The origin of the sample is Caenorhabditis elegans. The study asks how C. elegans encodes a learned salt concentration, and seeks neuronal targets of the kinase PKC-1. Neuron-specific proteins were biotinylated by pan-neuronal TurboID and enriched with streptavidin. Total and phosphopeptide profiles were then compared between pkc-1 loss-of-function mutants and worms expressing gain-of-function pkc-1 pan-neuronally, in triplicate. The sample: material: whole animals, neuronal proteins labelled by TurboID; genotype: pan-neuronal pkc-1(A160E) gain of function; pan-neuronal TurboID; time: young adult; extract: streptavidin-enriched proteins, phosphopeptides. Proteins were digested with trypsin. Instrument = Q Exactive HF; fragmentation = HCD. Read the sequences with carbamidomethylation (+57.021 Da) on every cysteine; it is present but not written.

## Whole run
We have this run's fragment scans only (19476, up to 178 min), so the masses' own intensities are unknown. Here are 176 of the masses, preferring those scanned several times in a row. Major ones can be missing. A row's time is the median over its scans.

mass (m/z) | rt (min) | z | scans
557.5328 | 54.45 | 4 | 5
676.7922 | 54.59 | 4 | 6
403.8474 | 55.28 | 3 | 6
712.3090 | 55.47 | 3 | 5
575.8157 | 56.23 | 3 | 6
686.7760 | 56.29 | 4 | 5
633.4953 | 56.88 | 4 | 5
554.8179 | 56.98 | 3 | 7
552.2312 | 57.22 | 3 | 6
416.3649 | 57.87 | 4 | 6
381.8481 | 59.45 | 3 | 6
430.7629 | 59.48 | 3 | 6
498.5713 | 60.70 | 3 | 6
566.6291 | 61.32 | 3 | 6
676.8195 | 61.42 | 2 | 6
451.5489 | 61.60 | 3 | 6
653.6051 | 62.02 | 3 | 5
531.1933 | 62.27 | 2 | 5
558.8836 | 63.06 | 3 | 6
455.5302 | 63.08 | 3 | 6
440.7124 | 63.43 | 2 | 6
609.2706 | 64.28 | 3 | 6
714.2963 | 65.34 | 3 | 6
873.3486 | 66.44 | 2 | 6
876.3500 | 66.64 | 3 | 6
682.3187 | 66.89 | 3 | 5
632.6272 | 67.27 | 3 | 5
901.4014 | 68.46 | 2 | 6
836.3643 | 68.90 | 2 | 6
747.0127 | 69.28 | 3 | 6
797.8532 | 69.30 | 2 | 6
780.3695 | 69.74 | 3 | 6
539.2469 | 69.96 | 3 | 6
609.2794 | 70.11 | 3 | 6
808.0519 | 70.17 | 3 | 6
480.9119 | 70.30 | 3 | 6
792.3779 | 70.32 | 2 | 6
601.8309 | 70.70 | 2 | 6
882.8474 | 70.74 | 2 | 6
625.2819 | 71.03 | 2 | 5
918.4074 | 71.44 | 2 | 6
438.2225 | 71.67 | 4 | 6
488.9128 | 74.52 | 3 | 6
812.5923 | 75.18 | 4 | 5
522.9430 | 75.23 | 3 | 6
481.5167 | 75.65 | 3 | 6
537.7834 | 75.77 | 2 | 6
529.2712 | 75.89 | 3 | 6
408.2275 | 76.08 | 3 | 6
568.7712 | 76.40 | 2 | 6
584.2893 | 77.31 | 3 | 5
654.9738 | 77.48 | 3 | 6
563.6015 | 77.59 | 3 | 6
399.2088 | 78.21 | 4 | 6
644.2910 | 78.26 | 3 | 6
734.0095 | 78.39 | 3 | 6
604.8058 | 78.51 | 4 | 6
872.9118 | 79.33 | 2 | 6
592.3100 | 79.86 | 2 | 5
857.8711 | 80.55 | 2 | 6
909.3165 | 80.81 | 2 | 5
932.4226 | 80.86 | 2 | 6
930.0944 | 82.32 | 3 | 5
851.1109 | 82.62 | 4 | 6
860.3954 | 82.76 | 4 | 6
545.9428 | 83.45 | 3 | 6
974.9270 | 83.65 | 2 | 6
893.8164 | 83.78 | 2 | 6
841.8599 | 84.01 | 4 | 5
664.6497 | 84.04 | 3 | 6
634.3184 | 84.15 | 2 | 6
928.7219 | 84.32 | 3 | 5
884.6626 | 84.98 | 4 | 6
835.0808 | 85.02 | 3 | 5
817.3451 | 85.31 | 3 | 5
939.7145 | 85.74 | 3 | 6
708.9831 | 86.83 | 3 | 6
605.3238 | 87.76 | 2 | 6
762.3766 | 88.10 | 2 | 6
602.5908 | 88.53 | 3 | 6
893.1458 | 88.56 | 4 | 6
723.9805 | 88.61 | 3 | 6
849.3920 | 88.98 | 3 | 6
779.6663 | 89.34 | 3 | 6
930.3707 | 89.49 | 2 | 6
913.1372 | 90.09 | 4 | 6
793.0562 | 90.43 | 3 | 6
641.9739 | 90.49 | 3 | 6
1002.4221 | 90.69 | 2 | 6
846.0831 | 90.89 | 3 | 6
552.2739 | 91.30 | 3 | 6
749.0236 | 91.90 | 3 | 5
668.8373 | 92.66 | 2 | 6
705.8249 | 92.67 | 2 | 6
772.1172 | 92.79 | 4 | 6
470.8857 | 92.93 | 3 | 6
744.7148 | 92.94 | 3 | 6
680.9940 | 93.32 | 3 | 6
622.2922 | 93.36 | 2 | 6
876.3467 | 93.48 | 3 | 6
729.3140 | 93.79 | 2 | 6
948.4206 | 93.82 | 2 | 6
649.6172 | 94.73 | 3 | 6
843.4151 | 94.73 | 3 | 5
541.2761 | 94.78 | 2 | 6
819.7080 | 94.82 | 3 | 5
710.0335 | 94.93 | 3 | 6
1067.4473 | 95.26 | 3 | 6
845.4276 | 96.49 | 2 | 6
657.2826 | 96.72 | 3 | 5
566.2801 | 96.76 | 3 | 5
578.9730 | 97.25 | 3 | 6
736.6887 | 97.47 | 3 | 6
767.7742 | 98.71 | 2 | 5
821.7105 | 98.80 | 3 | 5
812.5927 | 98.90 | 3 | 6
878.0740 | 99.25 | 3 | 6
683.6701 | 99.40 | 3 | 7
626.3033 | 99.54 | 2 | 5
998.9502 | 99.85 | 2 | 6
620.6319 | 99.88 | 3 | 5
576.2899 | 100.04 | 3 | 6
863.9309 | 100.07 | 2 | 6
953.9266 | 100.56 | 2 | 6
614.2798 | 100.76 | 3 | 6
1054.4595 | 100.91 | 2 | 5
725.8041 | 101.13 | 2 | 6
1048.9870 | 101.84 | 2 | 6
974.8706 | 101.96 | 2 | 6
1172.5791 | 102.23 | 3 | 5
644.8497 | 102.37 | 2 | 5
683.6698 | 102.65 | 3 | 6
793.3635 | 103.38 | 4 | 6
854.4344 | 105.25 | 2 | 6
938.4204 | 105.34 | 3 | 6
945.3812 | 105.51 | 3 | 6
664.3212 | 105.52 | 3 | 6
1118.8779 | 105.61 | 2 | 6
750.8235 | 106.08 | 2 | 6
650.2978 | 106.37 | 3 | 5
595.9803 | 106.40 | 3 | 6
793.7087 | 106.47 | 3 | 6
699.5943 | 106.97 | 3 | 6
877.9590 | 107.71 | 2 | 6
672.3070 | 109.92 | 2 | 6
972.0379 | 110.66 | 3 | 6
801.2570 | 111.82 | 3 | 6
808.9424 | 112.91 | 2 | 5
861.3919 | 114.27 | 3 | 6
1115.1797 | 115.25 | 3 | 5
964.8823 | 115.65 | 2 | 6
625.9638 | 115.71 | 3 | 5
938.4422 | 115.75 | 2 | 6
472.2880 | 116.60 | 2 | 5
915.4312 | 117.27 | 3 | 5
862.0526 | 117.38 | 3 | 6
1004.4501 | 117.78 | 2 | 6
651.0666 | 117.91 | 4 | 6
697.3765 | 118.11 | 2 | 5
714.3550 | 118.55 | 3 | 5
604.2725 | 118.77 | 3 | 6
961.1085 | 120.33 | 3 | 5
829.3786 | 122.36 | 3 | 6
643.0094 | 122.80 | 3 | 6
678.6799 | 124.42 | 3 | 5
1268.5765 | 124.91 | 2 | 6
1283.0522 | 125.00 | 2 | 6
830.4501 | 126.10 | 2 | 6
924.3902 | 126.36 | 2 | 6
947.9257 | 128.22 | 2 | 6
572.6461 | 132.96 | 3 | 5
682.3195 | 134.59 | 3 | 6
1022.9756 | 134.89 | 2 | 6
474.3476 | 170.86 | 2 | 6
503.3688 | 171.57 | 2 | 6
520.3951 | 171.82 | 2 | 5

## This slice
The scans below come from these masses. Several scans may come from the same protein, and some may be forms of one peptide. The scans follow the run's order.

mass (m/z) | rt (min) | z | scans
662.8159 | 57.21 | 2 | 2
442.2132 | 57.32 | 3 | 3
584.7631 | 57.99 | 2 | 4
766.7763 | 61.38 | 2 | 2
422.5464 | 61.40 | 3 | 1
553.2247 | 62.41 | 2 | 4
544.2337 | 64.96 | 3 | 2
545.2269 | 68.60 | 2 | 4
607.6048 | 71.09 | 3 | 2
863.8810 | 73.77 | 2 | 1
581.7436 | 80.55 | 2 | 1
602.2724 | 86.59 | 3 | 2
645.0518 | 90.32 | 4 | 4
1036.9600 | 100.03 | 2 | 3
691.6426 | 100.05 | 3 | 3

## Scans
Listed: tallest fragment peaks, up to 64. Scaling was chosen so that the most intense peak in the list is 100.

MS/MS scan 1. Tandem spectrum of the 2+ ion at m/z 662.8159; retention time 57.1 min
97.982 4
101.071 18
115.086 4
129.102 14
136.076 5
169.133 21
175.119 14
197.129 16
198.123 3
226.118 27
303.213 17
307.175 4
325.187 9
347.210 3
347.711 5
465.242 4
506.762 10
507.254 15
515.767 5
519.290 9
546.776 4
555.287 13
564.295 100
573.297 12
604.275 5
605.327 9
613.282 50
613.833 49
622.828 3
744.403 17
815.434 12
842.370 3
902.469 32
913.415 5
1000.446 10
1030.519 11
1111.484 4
Suggested sequence: VPQSAGS[Phospho]VSEKR (prob. 0.95)
Source protein: Acetylcholine receptor subunit alpha-type deg-3 (deg-3, P54244)
Identified fragments:
97.982 4 none
101.071 18 imm(Q)
115.086 4 none
129.102 14 none
136.076 5 none
169.133 21 a2
175.119 14 y1
197.129 16 b2
198.123 3 internal PQ-28
226.118 27 internal PQ
303.213 17 y2
307.175 4 b3-18
325.187 9 b3
347.210 3 none
347.711 5 none
465.242 4 b5-18
506.762 10 none
507.254 15 none
515.767 5 y10-98(2+)
519.290 9 y4
546.776 4 none
555.287 13 none
564.295 100 y11-98(2+)
573.297 12 none
604.275 5 y11-18(2+)
605.327 9 none
613.282 50 y11(2+)
613.833 49 prec-98(2+)
622.828 3 none
744.403 17 y7-98
815.434 12 y8-98
842.370 3 y7
902.469 32 y9-98
913.415 5 y8
1000.446 10 y9
1030.519 11 y10-98
1111.484 4 y10-17

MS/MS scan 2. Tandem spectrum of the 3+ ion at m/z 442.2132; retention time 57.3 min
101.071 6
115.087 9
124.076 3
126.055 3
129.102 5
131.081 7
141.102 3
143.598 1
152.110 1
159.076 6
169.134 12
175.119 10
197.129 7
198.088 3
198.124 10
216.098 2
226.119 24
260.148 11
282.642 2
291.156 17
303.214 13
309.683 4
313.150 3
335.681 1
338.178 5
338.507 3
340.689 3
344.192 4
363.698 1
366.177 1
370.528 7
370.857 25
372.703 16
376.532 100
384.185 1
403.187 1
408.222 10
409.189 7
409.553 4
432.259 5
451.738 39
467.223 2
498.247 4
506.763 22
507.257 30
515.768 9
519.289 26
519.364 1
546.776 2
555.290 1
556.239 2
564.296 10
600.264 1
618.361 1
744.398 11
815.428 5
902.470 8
The same neutral mass as scan 1, at another charge and at about the same time. Recurring here: that scan's b2, y1, y2 and y4.
Suggested sequence: VPQSAGS[Phospho]VSEKR (prob. 0.99)
Source protein: Acetylcholine receptor subunit alpha-type deg-3 (deg-3, P54244)
Identified fragments:
101.071 6 imm(Q)
115.087 9 none
124.076 3 none
126.055 3 none
129.102 5 none
131.081 7 none
141.102 3 none
143.598 1 y2-17(2+)
152.110 1 y2(2+)
159.076 6 none
169.134 12 a2
175.119 10 y1
197.129 7 b2
198.088 3 internal SAG-18
198.124 10 none
216.098 2 internal SAG
226.119 24 none
260.148 11 y4(2+)
282.642 2 none
291.156 17 none
303.214 13 y2
309.683 4 y5(2+)
313.150 3 internal PQS
335.681 1 none
338.178 5 none
338.507 3 none
340.689 3 none
344.192 4 y6-98(2+)
363.698 1 none
366.177 1 none
370.528 7 none
370.857 25 none
372.703 16 y7-98(2+)
376.532 100 none
384.185 1 none
403.187 1 none
408.222 10 y8-98(2+)
409.189 7 y11(3+)
409.553 4 prec-98(3+)
432.259 5 y3
451.738 39 y9-98(2+)
467.223 2 none
498.247 4 none
506.763 22 none
507.257 30 none
515.768 9 y10-98(2+)
519.289 26 y4
519.364 1 none
546.776 2 none
555.290 1 none
556.239 2 y10-17(2+)
564.296 10 y11-98(2+)
600.264 1 none
618.361 1 y5
744.398 11 y7-98
815.428 5 none
902.470 8 y9-98

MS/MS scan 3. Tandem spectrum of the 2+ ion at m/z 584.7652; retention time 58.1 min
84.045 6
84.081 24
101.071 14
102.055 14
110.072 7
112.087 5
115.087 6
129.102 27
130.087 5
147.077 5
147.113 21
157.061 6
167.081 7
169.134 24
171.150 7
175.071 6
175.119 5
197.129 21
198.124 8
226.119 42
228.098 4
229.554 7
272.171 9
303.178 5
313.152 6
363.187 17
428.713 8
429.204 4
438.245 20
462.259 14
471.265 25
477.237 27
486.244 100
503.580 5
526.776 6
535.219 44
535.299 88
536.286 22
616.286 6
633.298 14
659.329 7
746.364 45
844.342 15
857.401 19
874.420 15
Relative to scan 1, the neutral mass is about 156.10 Da lighter. Recurring here: that scan's b2. Shifted by that mass: that scan's y2 to 147.113 (y1 here), y4 to 363.187 (y3 here), y9 to 844.342 (y8 here).
Suggested sequence: VPQS[Phospho]AGSVSEK (prob. 0.55); else VPQSAGS[Phospho]VSEK (prob. 0.45)
Positional isomers that this scan does not fully resolve.
Source protein: Acetylcholine receptor subunit alpha-type deg-3 (deg-3, P54244)
Identified fragments (top candidate):
84.045 6 imm(E-18)
84.081 24 imm(K-17)
101.071 14 imm(Q)
102.055 14 imm(E)
110.072 7 none
112.087 5 none
115.087 6 none
129.102 27 y1-18
130.087 5 y1-17
147.077 5 none
147.113 21 y1
157.061 6 none
167.081 7 none
169.134 24 a2
171.150 7 none
175.071 6 none
175.119 5 none
197.129 21 b2
198.124 8 none
226.119 42 none
228.098 4 none
229.554 7 none
272.171 9 none
303.178 5 none
313.152 6 none
363.187 17 y3
428.713 8 none
429.204 4 none
438.245 20 none
462.259 14 y4
471.265 25 none
477.237 27 none
486.244 100 y10-98(2+)
503.580 5 none
526.776 6 none
535.219 44 none
535.299 88 none
536.286 22 none
616.286 6 none
633.298 14 none
659.329 7 none
746.364 45 y8-98
844.342 15 y8
857.401 19 none
874.420 15 y9-98

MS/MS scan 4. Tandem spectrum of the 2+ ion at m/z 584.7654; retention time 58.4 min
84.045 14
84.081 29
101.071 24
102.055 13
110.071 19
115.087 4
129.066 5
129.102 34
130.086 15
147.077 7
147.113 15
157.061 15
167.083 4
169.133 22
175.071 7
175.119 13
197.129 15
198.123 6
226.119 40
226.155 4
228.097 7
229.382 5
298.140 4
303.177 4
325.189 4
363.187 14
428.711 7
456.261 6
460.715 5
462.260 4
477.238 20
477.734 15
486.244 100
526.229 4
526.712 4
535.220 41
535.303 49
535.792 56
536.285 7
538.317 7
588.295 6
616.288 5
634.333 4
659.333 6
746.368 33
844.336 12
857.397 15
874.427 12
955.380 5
Against scan 1, this peptide measures about 156.10 Da lighter. Recurring here: scan 1's b2 and b3. Shifted by that mass: that scan's y2 to 147.113 (y1 here), y4 to 363.187 (y3 here), y9 to 844.336 (y8 here).
Suggested sequence: VPQSAGS[Phospho]VSEK (prob. 0.80); else VPQS[Phospho]AGSVSEK (prob. 0.20)
Positional isomers that this scan does not fully resolve.
Source protein: Acetylcholine receptor subunit alpha-type deg-3 (deg-3, P54244)
Identified fragments (top candidate):
84.045 14 imm(E-18)
84.081 29 imm(K-17)
101.071 24 imm(Q)
102.055 13 imm(E)
110.071 19 none
115.087 4 none
129.066 5 none
129.102 34 y1-18
130.086 15 y1-17
147.077 7 none
147.113 15 y1
157.061 15 none
167.083 4 none
169.133 22 a2
175.071 7 none
175.119 13 none
197.129 15 b2
198.123 6 none
226.119 40 none
226.155 4 none
228.097 7 none
229.382 5 none
298.140 4 none
303.177 4 none
325.189 4 b3
363.187 14 y3
428.711 7 none
456.261 6 none
460.715 5 none
462.260 4 y4
477.238 20 none
477.734 15 none
486.244 100 y10-98(2+)
526.229 4 y10-18(2+)
526.712 4 y10-17(2+)
535.220 41 none
535.303 49 none
535.792 56 none
536.285 7 none
538.317 7 none
588.295 6 y6-98
616.288 5 none
634.333 4 none
659.333 6 y7-98
746.368 33 y8-98
844.336 12 y8
857.397 15 none
874.427 12 y9-98
955.380 5 y9-17

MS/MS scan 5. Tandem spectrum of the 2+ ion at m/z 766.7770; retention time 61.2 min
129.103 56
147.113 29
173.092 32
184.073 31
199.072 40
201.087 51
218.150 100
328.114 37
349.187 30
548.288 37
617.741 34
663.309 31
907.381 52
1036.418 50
Suggested sequence: AES[Phospho]EEDEDAQMAK (prob. 0.99)
Source protein: Oxysterol-binding protein (obr-1, A7DTF2)
Identified fragments:
129.103 56 y1-18
147.113 29 y1
173.092 32 a2
184.073 31 none
199.072 40 none
201.087 51 b2
218.150 100 y2
328.114 37 none
349.187 30 y3
548.288 37 y5
617.741 34 y11-98(2+)
663.309 31 y6
907.381 52 y8
1036.418 50 y9

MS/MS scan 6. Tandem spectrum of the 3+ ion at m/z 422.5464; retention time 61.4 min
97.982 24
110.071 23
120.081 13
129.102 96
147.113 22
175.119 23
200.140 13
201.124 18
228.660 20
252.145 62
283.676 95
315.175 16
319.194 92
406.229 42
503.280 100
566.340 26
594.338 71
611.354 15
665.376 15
Suggested sequence: SRAPS[Phospho]LAPSTAK (prob. 0.90); else S[Phospho]RAPSLAPSTAK (prob. 0.10)
Positional isomers that this scan does not fully resolve.
Source protein: Acetylcholine receptor subunit alpha-type deg-3 (deg-3, P54244)
Identified fragments (top candidate):
97.982 24 none
110.071 23 none
120.081 13 none
129.102 96 y1-18
147.113 22 y1
175.119 23 none
200.140 13 y2-18
201.124 18 y2-17
228.660 20 none
252.145 62 y5(2+)
283.676 95 none
315.175 16 b3
319.194 92 y3
406.229 42 y4
503.280 100 y5
566.340 26 none
594.338 71 b6-98
611.354 15 none
665.376 15 b7-98

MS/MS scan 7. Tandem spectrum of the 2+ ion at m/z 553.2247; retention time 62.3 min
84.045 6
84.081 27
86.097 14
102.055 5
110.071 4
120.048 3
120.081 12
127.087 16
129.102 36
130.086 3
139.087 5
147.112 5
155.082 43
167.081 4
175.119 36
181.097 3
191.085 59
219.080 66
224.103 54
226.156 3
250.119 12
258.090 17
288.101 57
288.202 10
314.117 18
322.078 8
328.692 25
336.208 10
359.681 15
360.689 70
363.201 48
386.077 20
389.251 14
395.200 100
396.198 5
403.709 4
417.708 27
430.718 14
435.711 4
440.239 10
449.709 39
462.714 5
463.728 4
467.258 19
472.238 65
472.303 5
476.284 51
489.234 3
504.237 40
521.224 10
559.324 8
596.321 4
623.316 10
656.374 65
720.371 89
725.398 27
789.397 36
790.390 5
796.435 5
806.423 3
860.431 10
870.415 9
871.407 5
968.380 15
Suggested sequence: M[Oxidation]AS[Phospho]PM[Oxidation]STLR (prob. 0.99)
Source protein: Acetylcholine receptor subunit alpha-type deg-3 (deg-3, P54244)
Identified fragments:
84.045 6 none
84.081 27 none
86.097 14 imm(L/I)
102.055 5 none
110.071 4 none
120.048 3 a1
120.081 12 none
127.087 16 none
129.102 36 none
130.086 3 none
139.087 5 none
147.112 5 none
155.082 43 b2-64
167.081 4 none
175.119 36 y1
181.097 3 none
191.085 59 a2
219.080 66 b2
224.103 54 none
226.156 3 none
250.119 12 none
258.090 17 none
288.101 57 b3-98
288.202 10 y2
314.117 18 none
322.078 8 b3-64
328.692 25 y6-64(2+)
336.208 10 none
359.681 15 none
360.689 70 y6(2+)
363.201 48 none
386.077 20 b3
389.251 14 y3
395.200 100 y7-98(2+)
396.198 5 none
403.709 4 none
417.708 27 none
430.718 14 y8-98(2+)
435.711 4 none
440.239 10 none
449.709 39 none
462.714 5 none
463.728 4 none
467.258 19 none
472.238 65 none
472.303 5 none
476.284 51 y4
489.234 3 none
504.237 40 prec-98(2+)
521.224 10 prec-64(2+)
559.324 8 y5-64
596.321 4 none
623.316 10 y5
656.374 65 y6-64
720.371 89 y6
725.398 27 none
789.397 36 y7-98
790.390 5 none
796.435 5 none
806.423 3 none
860.431 10 y8-98
870.415 9 none
871.407 5 none
968.380 15 none

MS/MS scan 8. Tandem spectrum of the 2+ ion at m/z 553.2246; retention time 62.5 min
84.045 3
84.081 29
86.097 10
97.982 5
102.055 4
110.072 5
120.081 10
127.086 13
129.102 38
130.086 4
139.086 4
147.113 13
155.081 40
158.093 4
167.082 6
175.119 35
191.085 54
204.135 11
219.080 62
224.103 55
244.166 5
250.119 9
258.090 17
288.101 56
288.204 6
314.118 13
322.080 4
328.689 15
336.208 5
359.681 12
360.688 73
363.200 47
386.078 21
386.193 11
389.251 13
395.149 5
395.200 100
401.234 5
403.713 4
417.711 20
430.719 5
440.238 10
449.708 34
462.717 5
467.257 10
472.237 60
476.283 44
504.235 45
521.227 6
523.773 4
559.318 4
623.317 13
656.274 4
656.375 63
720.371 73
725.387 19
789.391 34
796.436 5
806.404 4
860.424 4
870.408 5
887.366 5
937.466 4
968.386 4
Same precursor as scan 7 and at about the same time. Shared peaks include that scan's b3, y1, y2, y3, y4, y5, y6 and y6(2+).
Suggested sequence: M[Oxidation]AS[Phospho]PM[Oxidation]STLR (prob. 0.99)
Source protein: Acetylcholine receptor subunit alpha-type deg-3 (deg-3, P54244)
Identified fragments:
84.045 3 none
84.081 29 none
86.097 10 imm(L/I)
97.982 5 none
102.055 4 none
110.072 5 none
120.081 10 none
127.086 13 none
129.102 38 none
130.086 4 none
139.086 4 none
147.113 13 none
155.081 40 b2-64
158.093 4 y1-17
167.082 6 none
175.119 35 y1
191.085 54 a2
204.135 11 none
219.080 62 b2
224.103 55 none
244.166 5 none
250.119 9 none
258.090 17 none
288.101 56 b3-98
288.204 6 y2
314.118 13 none
322.080 4 b3-64
328.689 15 y6-64(2+)
336.208 5 none
359.681 12 none
360.688 73 y6(2+)
363.200 47 none
386.078 21 b3
386.193 11 none
389.251 13 y3
395.149 5 none
395.200 100 y7-98(2+)
401.234 5 none
403.713 4 none
417.711 20 none
430.719 5 y8-98(2+)
440.238 10 none
449.708 34 none
462.717 5 none
467.257 10 none
472.237 60 none
476.283 44 y4
504.235 45 prec-98(2+)
521.227 6 prec-64(2+)
523.773 4 none
559.318 4 y5-64
623.317 13 y5
656.274 4 none
656.375 63 y6-64
720.371 73 y6
725.387 19 none
789.391 34 y7-98
796.436 5 none
806.404 4 none
860.424 4 y8-98
870.408 5 none
887.366 5 y7
937.466 4 none
968.386 4 none

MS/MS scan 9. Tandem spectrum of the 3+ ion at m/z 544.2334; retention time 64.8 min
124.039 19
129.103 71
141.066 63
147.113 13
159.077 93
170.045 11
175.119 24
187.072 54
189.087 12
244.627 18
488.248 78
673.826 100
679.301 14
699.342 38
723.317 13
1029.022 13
Suggested sequence: GESTSRFS[Phospho]PNPSER (prob. 0.70); else GESTS[Phospho]RFSPNPSER (prob. 0.10); else GEST[Phospho]SRFSPNPSER (prob. 0.05)
Positional isomers that this scan does not fully resolve.
Source protein: Inhibitor of growth protein (ing-3, Q9XWJ8)
Identified fragments (top candidate):
124.039 19 none
129.103 71 none
141.066 63 none
147.113 13 none
159.077 93 a2
170.045 11 none
175.119 24 y1
187.072 54 b2
189.087 12 internal ST
244.627 18 y4(2+)
488.248 78 y4
673.826 100 y12-98(2+)
679.301 14 y11(2+)
699.342 38 y6
723.317 13 none
1029.022 13 none

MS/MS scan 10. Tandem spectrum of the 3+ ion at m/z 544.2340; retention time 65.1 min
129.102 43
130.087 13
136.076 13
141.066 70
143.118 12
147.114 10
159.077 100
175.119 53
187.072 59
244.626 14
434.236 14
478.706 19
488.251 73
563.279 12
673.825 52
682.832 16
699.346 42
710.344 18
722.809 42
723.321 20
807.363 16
Suggested sequence: GESTSRFS[Phospho]PNPSER (prob. 0.60); else GESTS[Phospho]RFSPNPSER (prob. 0.15); else GES[Phospho]TSRFSPNPSER (prob. 0.05); else GEST[Phospho]SRFSPNPSER (prob. 0.05)
Positional isomers that this scan does not fully resolve.
Source protein: Inhibitor of growth protein (ing-3, Q9XWJ8)
Identified fragments (top candidate):
129.102 43 none
130.087 13 none
136.076 13 none
141.066 70 none
143.118 12 none
147.114 10 none
159.077 100 a2
175.119 53 y1
187.072 59 b2
244.626 14 y4(2+)
434.236 14 none
478.706 19 none
488.251 73 y4
563.279 12 none
673.825 52 y12-98(2+)
682.832 16 none
699.346 42 y6
710.344 18 none
722.809 42 y12(2+)
723.321 20 none
807.363 16 none

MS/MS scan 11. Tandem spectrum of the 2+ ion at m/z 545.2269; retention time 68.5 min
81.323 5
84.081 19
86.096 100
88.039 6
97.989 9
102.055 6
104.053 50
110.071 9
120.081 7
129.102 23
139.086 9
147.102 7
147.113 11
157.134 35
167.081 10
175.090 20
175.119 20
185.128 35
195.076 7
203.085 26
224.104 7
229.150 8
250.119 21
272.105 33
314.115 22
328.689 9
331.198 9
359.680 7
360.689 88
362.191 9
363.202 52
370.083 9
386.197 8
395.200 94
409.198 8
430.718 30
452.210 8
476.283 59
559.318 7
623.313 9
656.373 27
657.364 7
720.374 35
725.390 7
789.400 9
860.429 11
Against scan 8, the neutral mass is about 16.00 Da lighter. The peaks in common include that scan's y1, y4, y5, y6 and y6(2+). Shifted by that mass: that scan's b2 to 203.085, b3 to 370.083.
Suggested sequence: MAS[Phospho]PM[Oxidation]STLR (prob. 0.99)
Source protein: Acetylcholine receptor subunit alpha-type deg-3 (deg-3, P54244)
Identified fragments:
81.323 5 none
84.081 19 none
86.096 100 imm(L/I)
88.039 6 none
97.989 9 none
102.055 6 none
104.053 50 imm(M)
110.071 9 none
120.081 7 none
129.102 23 none
139.086 9 none
147.102 7 none
147.113 11 none
157.134 35 none
167.081 10 none
175.090 20 a2
175.119 20 y1
185.128 35 none
195.076 7 none
203.085 26 b2
224.104 7 none
229.150 8 none
250.119 21 none
272.105 33 b3-98
314.115 22 none
328.689 9 y6-64(2+)
331.198 9 none
359.680 7 none
360.689 88 y6(2+)
362.191 9 none
363.202 52 none
370.083 9 b3
386.197 8 none
395.200 94 y7-98(2+)
409.198 8 none
430.718 30 y8-98(2+)
452.210 8 none
476.283 59 y4
559.318 7 y5-64
623.313 9 y5
656.373 27 y6-64
657.364 7 none
720.374 35 y6
725.390 7 none
789.400 9 y7-98
860.429 11 y8-98

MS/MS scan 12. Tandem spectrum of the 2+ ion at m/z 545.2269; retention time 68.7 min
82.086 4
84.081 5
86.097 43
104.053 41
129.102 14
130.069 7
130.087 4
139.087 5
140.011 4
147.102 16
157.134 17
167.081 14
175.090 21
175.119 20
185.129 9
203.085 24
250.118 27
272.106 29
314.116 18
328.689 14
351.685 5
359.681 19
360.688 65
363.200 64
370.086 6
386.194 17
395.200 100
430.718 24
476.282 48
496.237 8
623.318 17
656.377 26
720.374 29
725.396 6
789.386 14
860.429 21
Same precursor as scan 11 and at about the same time. Shared peaks include that scan's b2, b3, y1, y4, y5, y6 and y6(2+).
Suggested sequence: MAS[Phospho]PM[Oxidation]STLR (prob. 0.99)
Source protein: Acetylcholine receptor subunit alpha-type deg-3 (deg-3, P54244)
Identified fragments:
82.086 4 none
84.081 5 none
86.097 43 imm(L/I)
104.053 41 imm(M)
129.102 14 none
130.069 7 none
130.087 4 none
139.087 5 none
140.011 4 none
147.102 16 none
157.134 17 none
167.081 14 none
175.090 21 a2
175.119 20 y1
185.129 9 none
203.085 24 b2
250.118 27 none
272.106 29 b3-98
314.116 18 none
328.689 14 y6-64(2+)
351.685 5 y6-18(2+)
359.681 19 none
360.688 65 y6(2+)
363.200 64 none
370.086 6 b3
386.194 17 none
395.200 100 y7-98(2+)
430.718 24 y8-98(2+)
476.282 48 y4
496.237 8 prec-98(2+)
623.318 17 y5
656.377 26 y6-64
720.374 29 y6
725.396 6 none
789.386 14 y7-98
860.429 21 y8-98

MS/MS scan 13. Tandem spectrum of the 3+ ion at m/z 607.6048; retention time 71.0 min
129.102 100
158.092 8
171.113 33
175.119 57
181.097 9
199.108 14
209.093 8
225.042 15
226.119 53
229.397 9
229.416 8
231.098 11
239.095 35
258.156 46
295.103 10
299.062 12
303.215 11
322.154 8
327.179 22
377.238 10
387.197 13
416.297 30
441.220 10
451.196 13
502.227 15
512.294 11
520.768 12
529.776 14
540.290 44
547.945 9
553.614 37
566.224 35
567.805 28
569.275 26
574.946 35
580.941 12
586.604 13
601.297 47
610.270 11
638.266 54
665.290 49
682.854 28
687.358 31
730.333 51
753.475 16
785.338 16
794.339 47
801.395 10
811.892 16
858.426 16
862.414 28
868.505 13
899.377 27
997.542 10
Suggested sequence: RTS[Phospho]NVFNKEVDEM[Oxidation]R (prob. 0.85); else RT[Phospho]SNVFNKEVDEM[Oxidation]R (prob. 0.10)
Positional isomers that this scan does not fully resolve.
Source protein: Acetylcholine receptor subunit alpha-type deg-3 (deg-3, P54244)
Identified fragments (top candidate):
129.102 100 none
158.092 8 y1-17
171.113 33 none
175.119 57 y1
181.097 9 none
199.108 14 none
209.093 8 none
225.042 15 none
226.119 53 none
229.397 9 none
229.416 8 none
231.098 11 none
239.095 35 none
258.156 46 b2
295.103 10 none
299.062 12 none
303.215 11 none
322.154 8 y2
327.179 22 b3-98
377.238 10 none
387.197 13 y3-64
416.297 30 none
441.220 10 b4-98
451.196 13 y3
502.227 15 y4-64
512.294 11 none
520.768 12 none
529.776 14 b9-98(2+)
540.290 44 b5-98
547.945 9 none
553.614 37 none
566.224 35 y4
567.805 28 none
569.275 26 none
574.946 35 prec-98(3+)
580.941 12 none
586.604 13 none
601.297 47 y5-64
610.270 11 a5
638.266 54 b5
665.290 49 y5
682.854 28 none
687.358 31 b6-98
730.333 51 y6-64
753.475 16 none
785.338 16 b6
794.339 47 y6
801.395 10 b7-98
811.892 16 none
858.426 16 y7-64
862.414 28 none
868.505 13 none
899.377 27 b7
997.542 10 none

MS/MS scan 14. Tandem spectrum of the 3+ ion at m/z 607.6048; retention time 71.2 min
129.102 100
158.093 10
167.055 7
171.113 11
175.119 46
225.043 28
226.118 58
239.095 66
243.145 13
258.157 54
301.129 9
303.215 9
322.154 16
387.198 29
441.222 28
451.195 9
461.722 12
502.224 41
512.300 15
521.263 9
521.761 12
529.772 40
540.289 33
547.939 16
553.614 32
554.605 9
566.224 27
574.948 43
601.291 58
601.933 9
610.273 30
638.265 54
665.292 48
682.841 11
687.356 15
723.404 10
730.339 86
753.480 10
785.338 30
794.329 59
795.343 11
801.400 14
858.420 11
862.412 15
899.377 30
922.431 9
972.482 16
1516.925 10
The same precursor as scan 13 and at about the same time. Shared peaks include scan 13's b6, b7, y1, y2, y3, y4, y5 and y6.
Suggested sequence: RTS[Phospho]NVFNKEVDEM[Oxidation]R (prob. 0.90); else RT[Phospho]SNVFNKEVDEM[Oxidation]R (prob. 0.10)
Positional isomers that this scan does not fully resolve.
Source protein: Acetylcholine receptor subunit alpha-type deg-3 (deg-3, P54244)
Identified fragments (top candidate):
129.102 100 none
158.093 10 y1-17
167.055 7 none
171.113 11 none
175.119 46 y1
225.043 28 none
226.118 58 none
239.095 66 none
243.145 13 internal NK
258.157 54 b2
301.129 9 none
303.215 9 none
322.154 16 y2
387.198 29 y3-64
441.222 28 b4-98
451.195 9 y3
461.722 12 y7(2+)
502.224 41 y4-64
512.300 15 none
521.263 9 none
521.761 12 none
529.772 40 b9-98(2+)
540.289 33 b5-98
547.939 16 none
553.614 32 none
554.605 9 none
566.224 27 y4
574.948 43 prec-98(3+)
601.291 58 y5-64
601.933 9 prec-17(3+)
610.273 30 a5
638.265 54 b5
665.292 48 y5
682.841 11 none
687.356 15 b6-98
723.404 10 none
730.339 86 y6-64
753.480 10 none
785.338 30 b6
794.329 59 y6
795.343 11 none
801.400 14 b7-98
858.420 11 none
862.412 15 none
899.377 30 b7
922.431 9 y7
972.482 16 none
1516.925 10 none

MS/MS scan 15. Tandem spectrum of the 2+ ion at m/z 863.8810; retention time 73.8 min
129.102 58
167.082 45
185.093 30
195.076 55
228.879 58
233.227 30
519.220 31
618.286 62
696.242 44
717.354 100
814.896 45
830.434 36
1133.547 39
Suggested sequence: IS[Phospho]PSESSEIVNNDQK (prob. 0.80); else ISPS[Phospho]ESSEIVNNDQK (prob. 0.10)
Positional isomers that this scan does not fully resolve.
Source protein: Heat shock protein hsp-16.2 (hsp-16.2, P06582)
Identified fragments (top candidate):
129.102 58 y1-18
167.082 45 internal PS-18
185.093 30 internal PS
195.076 55 none
228.879 58 none
233.227 30 none
519.220 31 none
618.286 62 y5
696.242 44 none
717.354 100 y6
814.896 45 prec-98(2+)
830.434 36 y7
1133.547 39 y10

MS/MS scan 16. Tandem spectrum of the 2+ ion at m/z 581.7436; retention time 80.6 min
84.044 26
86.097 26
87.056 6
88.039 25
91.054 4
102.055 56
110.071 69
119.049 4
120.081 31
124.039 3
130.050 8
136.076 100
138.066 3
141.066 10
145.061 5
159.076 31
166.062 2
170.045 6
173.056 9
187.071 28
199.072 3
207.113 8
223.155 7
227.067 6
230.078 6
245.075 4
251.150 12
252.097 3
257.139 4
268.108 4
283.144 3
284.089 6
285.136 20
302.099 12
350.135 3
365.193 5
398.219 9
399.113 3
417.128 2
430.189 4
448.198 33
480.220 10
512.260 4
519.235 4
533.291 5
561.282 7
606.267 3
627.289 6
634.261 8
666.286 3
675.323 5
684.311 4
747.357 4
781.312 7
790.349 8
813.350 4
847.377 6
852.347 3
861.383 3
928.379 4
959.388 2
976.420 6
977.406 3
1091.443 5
Suggested sequence: none found

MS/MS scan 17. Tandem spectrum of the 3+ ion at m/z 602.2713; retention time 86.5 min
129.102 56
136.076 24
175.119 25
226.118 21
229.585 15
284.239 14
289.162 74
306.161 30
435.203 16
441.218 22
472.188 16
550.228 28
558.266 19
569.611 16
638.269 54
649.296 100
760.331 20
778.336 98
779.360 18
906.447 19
Against scan 13, the neutral mass is about 16.00 Da lighter. Shared peaks include scan 13's b5 and y1. Shifted by that mass: scan 13's y2 to 306.161, y3 to 435.203, y4 to 550.228, y5 to 649.296, y6 to 778.336.
Suggested sequence: RTS[Phospho]NVFNKEVDEMR (prob. 0.60); else RT[Phospho]SNVFNKEVDEMR (prob. 0.35)
Positional isomers that this scan does not fully resolve.
Source protein: Acetylcholine receptor subunit alpha-type deg-3 (deg-3, P54244)
Identified fragments (top candidate):
129.102 56 none
136.076 24 none
175.119 25 y1
226.118 21 none
229.585 15 none
284.239 14 none
289.162 74 none
306.161 30 y2
435.203 16 y3
441.218 22 b4-98
472.188 16 none
550.228 28 y4
558.266 19 none
569.611 16 prec-98(3+)
638.269 54 b5
649.296 100 y5
760.331 20 y6-18
778.336 98 y6
779.360 18 none
906.447 19 y7

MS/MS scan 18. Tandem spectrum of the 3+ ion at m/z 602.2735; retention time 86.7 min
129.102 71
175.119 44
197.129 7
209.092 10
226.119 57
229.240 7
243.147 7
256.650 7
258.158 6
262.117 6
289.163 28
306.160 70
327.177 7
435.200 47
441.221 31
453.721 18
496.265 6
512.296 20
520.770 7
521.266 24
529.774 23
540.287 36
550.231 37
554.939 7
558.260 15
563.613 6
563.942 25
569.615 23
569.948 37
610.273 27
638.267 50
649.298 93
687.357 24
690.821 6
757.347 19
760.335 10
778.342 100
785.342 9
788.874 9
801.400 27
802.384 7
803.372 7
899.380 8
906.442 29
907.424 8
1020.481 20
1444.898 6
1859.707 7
Relative to scan 13, the neutral mass is about 15.99 Da lighter. The peaks in common include that scan's b2, b5, b6, b7 and y1. Shifted by that mass: scan 13's y2 to 306.160, y3 to 435.200, y4 to 550.231, y5 to 649.298, y6 to 778.342.
Suggested sequence: RTS[Phospho]NVFNKEVDEMR (prob. 0.90); else RT[Phospho]SNVFNKEVDEMR (prob. 0.05)
Positional isomers that this scan does not fully resolve.
Source protein: Acetylcholine receptor subunit alpha-type deg-3 (deg-3, P54244)
Identified fragments (top candidate):
129.102 71 none
175.119 44 y1
197.129 7 none
209.092 10 none
226.119 57 none
229.240 7 none
243.147 7 internal NK
256.650 7 none
258.158 6 b2
262.117 6 internal FN
289.163 28 none
306.160 70 y2
327.177 7 b3-98
435.200 47 y3
441.221 31 b4-98
453.721 18 y7(2+)
496.265 6 none
512.296 20 none
520.770 7 none
521.266 24 none
529.774 23 b9-98(2+)
540.287 36 b5-98
550.231 37 y4
554.939 7 none
558.260 15 none
563.613 6 none
563.942 25 none
569.615 23 prec-98(3+)
569.948 37 prec-98(3+) isotope
610.273 27 a5
638.267 50 b5
649.298 93 y5
687.357 24 b6-98
690.821 6 none
757.347 19 none
760.335 10 y6-18
778.342 100 y6
785.342 9 b6
788.874 9 none
801.400 27 b7-98
802.384 7 none
803.372 7 none
899.380 8 b7
906.442 29 y7
907.424 8 none
1020.481 20 y8
1444.898 6 none
1859.707 7 none

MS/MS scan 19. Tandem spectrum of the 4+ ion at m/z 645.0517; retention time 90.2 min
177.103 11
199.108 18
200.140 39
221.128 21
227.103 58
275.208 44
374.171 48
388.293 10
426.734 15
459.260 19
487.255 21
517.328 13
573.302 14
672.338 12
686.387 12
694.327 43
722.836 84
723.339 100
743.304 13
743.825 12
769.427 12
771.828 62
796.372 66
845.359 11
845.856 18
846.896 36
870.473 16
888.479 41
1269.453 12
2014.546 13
Suggested sequence: AKPEFITTFGGGADRDS[Phospho]DDEIKK (prob. 0.90)
Source protein: Suppressor of white apricot N-terminal domain-containing protein (CELE_F28C1.1, Q19854)
Identified fragments:
177.103 11 none
199.108 18 internal PE-28
200.140 39 b2
221.128 21 none
227.103 58 internal PE
275.208 44 y2
374.171 48 internal PEF
388.293 10 y3
426.734 15 none
459.260 19 none
487.255 21 internal PEFI
517.328 13 y4
573.302 14 b5
672.338 12 none
686.387 12 b6
694.327 43 y13-98(2+)
722.836 84 y14-98(2+)
723.339 100 y14-98(2+) isotope
743.304 13 y13(2+)
743.825 12 none
769.427 12 b7-18
771.828 62 y14(2+)
796.372 66 y15-98(2+)
845.359 11 y15(2+)
845.856 18 y15(2+) isotope
846.896 36 y16-98(2+)
870.473 16 b8-18
888.479 41 b8
1269.453 12 none
2014.546 13 none

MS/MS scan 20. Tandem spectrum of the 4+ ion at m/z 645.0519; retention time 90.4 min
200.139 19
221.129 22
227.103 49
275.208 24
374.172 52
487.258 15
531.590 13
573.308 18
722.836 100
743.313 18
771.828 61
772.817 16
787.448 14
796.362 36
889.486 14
Same precursor as scan 19 and at about the same time. Shared peaks include scan 19's b2, b5, y2, y13(2+) and y14(2+).
Suggested sequence: AKPEFITTFGGGADRDS[Phospho]DDEIKK (prob. 0.90)
Source protein: Suppressor of white apricot N-terminal domain-containing protein (CELE_F28C1.1, Q19854)
Identified fragments:
200.139 19 b2
221.129 22 none
227.103 49 internal PE
275.208 24 y2
374.172 52 internal PEF
487.258 15 internal PEFI
531.590 13 none
573.308 18 b5
722.836 100 y14-98(2+)
743.313 18 y13(2+)
771.828 61 y14(2+)
772.817 16 none
787.448 14 b7
796.362 36 y15-98(2+)
889.486 14 none

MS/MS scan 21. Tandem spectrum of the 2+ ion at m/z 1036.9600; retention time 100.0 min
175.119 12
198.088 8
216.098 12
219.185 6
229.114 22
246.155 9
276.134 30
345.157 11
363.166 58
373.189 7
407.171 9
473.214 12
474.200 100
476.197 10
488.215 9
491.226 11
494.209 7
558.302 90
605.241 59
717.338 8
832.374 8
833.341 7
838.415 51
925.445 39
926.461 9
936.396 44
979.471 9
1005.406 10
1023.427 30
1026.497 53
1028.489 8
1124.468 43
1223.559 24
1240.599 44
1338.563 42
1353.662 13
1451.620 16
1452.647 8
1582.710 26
Suggested sequence: QSFQMIDVTSPNS[Phospho]PNTAR (prob. 0.99)
Source protein: Acetylcholine receptor subunit alpha-type deg-3 (deg-3, P54244)
Identified fragments:
175.119 12 y1
198.088 8 b2-18
216.098 12 b2
219.185 6 none
229.114 22 none
246.155 9 y2
276.134 30 internal FQ
345.157 11 b3-18
363.166 58 b3
373.189 7 internal QMI
407.171 9 none
473.214 12 b4-18
474.200 100 b4-17
476.197 10 none
488.215 9 internal QMID
491.226 11 b4
494.209 7 internal SFQM
558.302 90 y5
605.241 59 b5-17
717.338 8 b6-18
832.374 8 b7-18
833.341 7 b7-17
838.415 51 y8-98
925.445 39 y9-98
926.461 9 none
936.396 44 y8
979.471 9 none
1005.406 10 y9-18
1023.427 30 y9
1026.497 53 y10-98
1028.489 8 none
1124.468 43 y10
1223.559 24 y11
1240.599 44 y12-98
1338.563 42 y12
1353.662 13 y13-98
1451.620 16 none
1452.647 8 none
1582.710 26 y14

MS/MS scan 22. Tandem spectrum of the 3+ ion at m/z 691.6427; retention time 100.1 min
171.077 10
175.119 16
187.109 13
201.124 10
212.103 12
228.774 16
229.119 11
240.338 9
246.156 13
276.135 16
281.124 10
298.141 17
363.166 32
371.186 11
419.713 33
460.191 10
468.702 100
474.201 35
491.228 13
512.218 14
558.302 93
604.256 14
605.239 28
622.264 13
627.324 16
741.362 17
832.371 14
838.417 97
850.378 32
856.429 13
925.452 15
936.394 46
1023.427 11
The same neutral mass as scan 21, at another charge and at about the same time. Shared peaks include scan 21's b3, b4, y1, y2, y5, y8 and y9.
Suggested sequence: QSFQMIDVTSPNS[Phospho]PNTAR (prob. 0.99)
Source protein: Acetylcholine receptor subunit alpha-type deg-3 (deg-3, P54244)
Identified fragments:
171.077 10 none
175.119 16 y1
187.109 13 none
201.124 10 internal VT
212.103 12 internal PN
228.774 16 none
229.119 11 internal ID
240.338 9 none
246.156 13 y2
276.135 16 internal FQ
281.124 10 none
298.141 17 none
363.166 32 b3
371.186 11 y7-98(2+)
419.713 33 y8-98(2+)
460.191 10 y8-17(2+)
468.702 100 y8(2+)
474.201 35 b4-17
491.228 13 b4
512.218 14 y9(2+)
558.302 93 y5
604.256 14 b5-18
605.239 28 b5-17
622.264 13 b5
627.324 16 y6-98
741.362 17 y7-98
832.371 14 b7-18
838.417 97 y8-98
850.378 32 b7
856.429 13 none
925.452 15 y9-98
936.394 46 y8
1023.427 11 y9

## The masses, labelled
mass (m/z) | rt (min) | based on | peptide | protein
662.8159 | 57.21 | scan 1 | VPQSAGS[Phospho]VSEKR | deg-3
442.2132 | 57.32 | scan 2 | VPQSAGS[Phospho]VSEKR | deg-3
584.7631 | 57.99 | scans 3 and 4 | VPQSAGS[Phospho]VSEK (site uncertain) | deg-3
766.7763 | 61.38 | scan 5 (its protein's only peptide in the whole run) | AES[Phospho]EEDEDAQMAK | obr-1 (rests on one peptide)
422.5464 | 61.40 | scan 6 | SRAPS[Phospho]LAPSTAK (site uncertain) | deg-3
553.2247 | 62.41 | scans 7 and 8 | M[Oxidation]AS[Phospho]PM[Oxidation]STLR | deg-3
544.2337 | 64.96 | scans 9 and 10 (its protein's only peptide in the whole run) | GESTSRFS[Phospho]PNPSER (site uncertain) | ing-3 (rests on one peptide)
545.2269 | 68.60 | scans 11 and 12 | MAS[Phospho]PM[Oxidation]STLR | deg-3
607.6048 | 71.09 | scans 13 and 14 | RTS[Phospho]NVFNKEVDEM[Oxidation]R (site uncertain) | deg-3
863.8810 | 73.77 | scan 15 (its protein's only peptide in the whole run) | IS[Phospho]PSESSEIVNNDQK (site uncertain) | hsp-16.2 (rests on one peptide)
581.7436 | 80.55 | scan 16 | unknown | -
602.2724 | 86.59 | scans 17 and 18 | RTS[Phospho]NVFNKEVDEMR (site uncertain) | deg-3
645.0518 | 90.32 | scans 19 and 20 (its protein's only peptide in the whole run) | AKPEFITTFGGGADRDS[Phospho]DDEIKK | Suppressor of white apricot N-terminal domain-containing protein (Q19854) (rests on one peptide)
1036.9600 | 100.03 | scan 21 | QSFQMIDVTSPNS[Phospho]PNTAR | deg-3
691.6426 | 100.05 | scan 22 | QSFQMIDVTSPNS[Phospho]PNTAR | deg-3

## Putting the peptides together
- Scans 1, 2, 3, 4, 6, 7, 8, 11, 12, 13, 14, 17, 18, 21 and 22: 6 peptides of Acetylcholine receptor subunit alpha-type deg-3 (deg-3, P54244). These scans cover residues 425-475 and 495-508 of its 564 residues.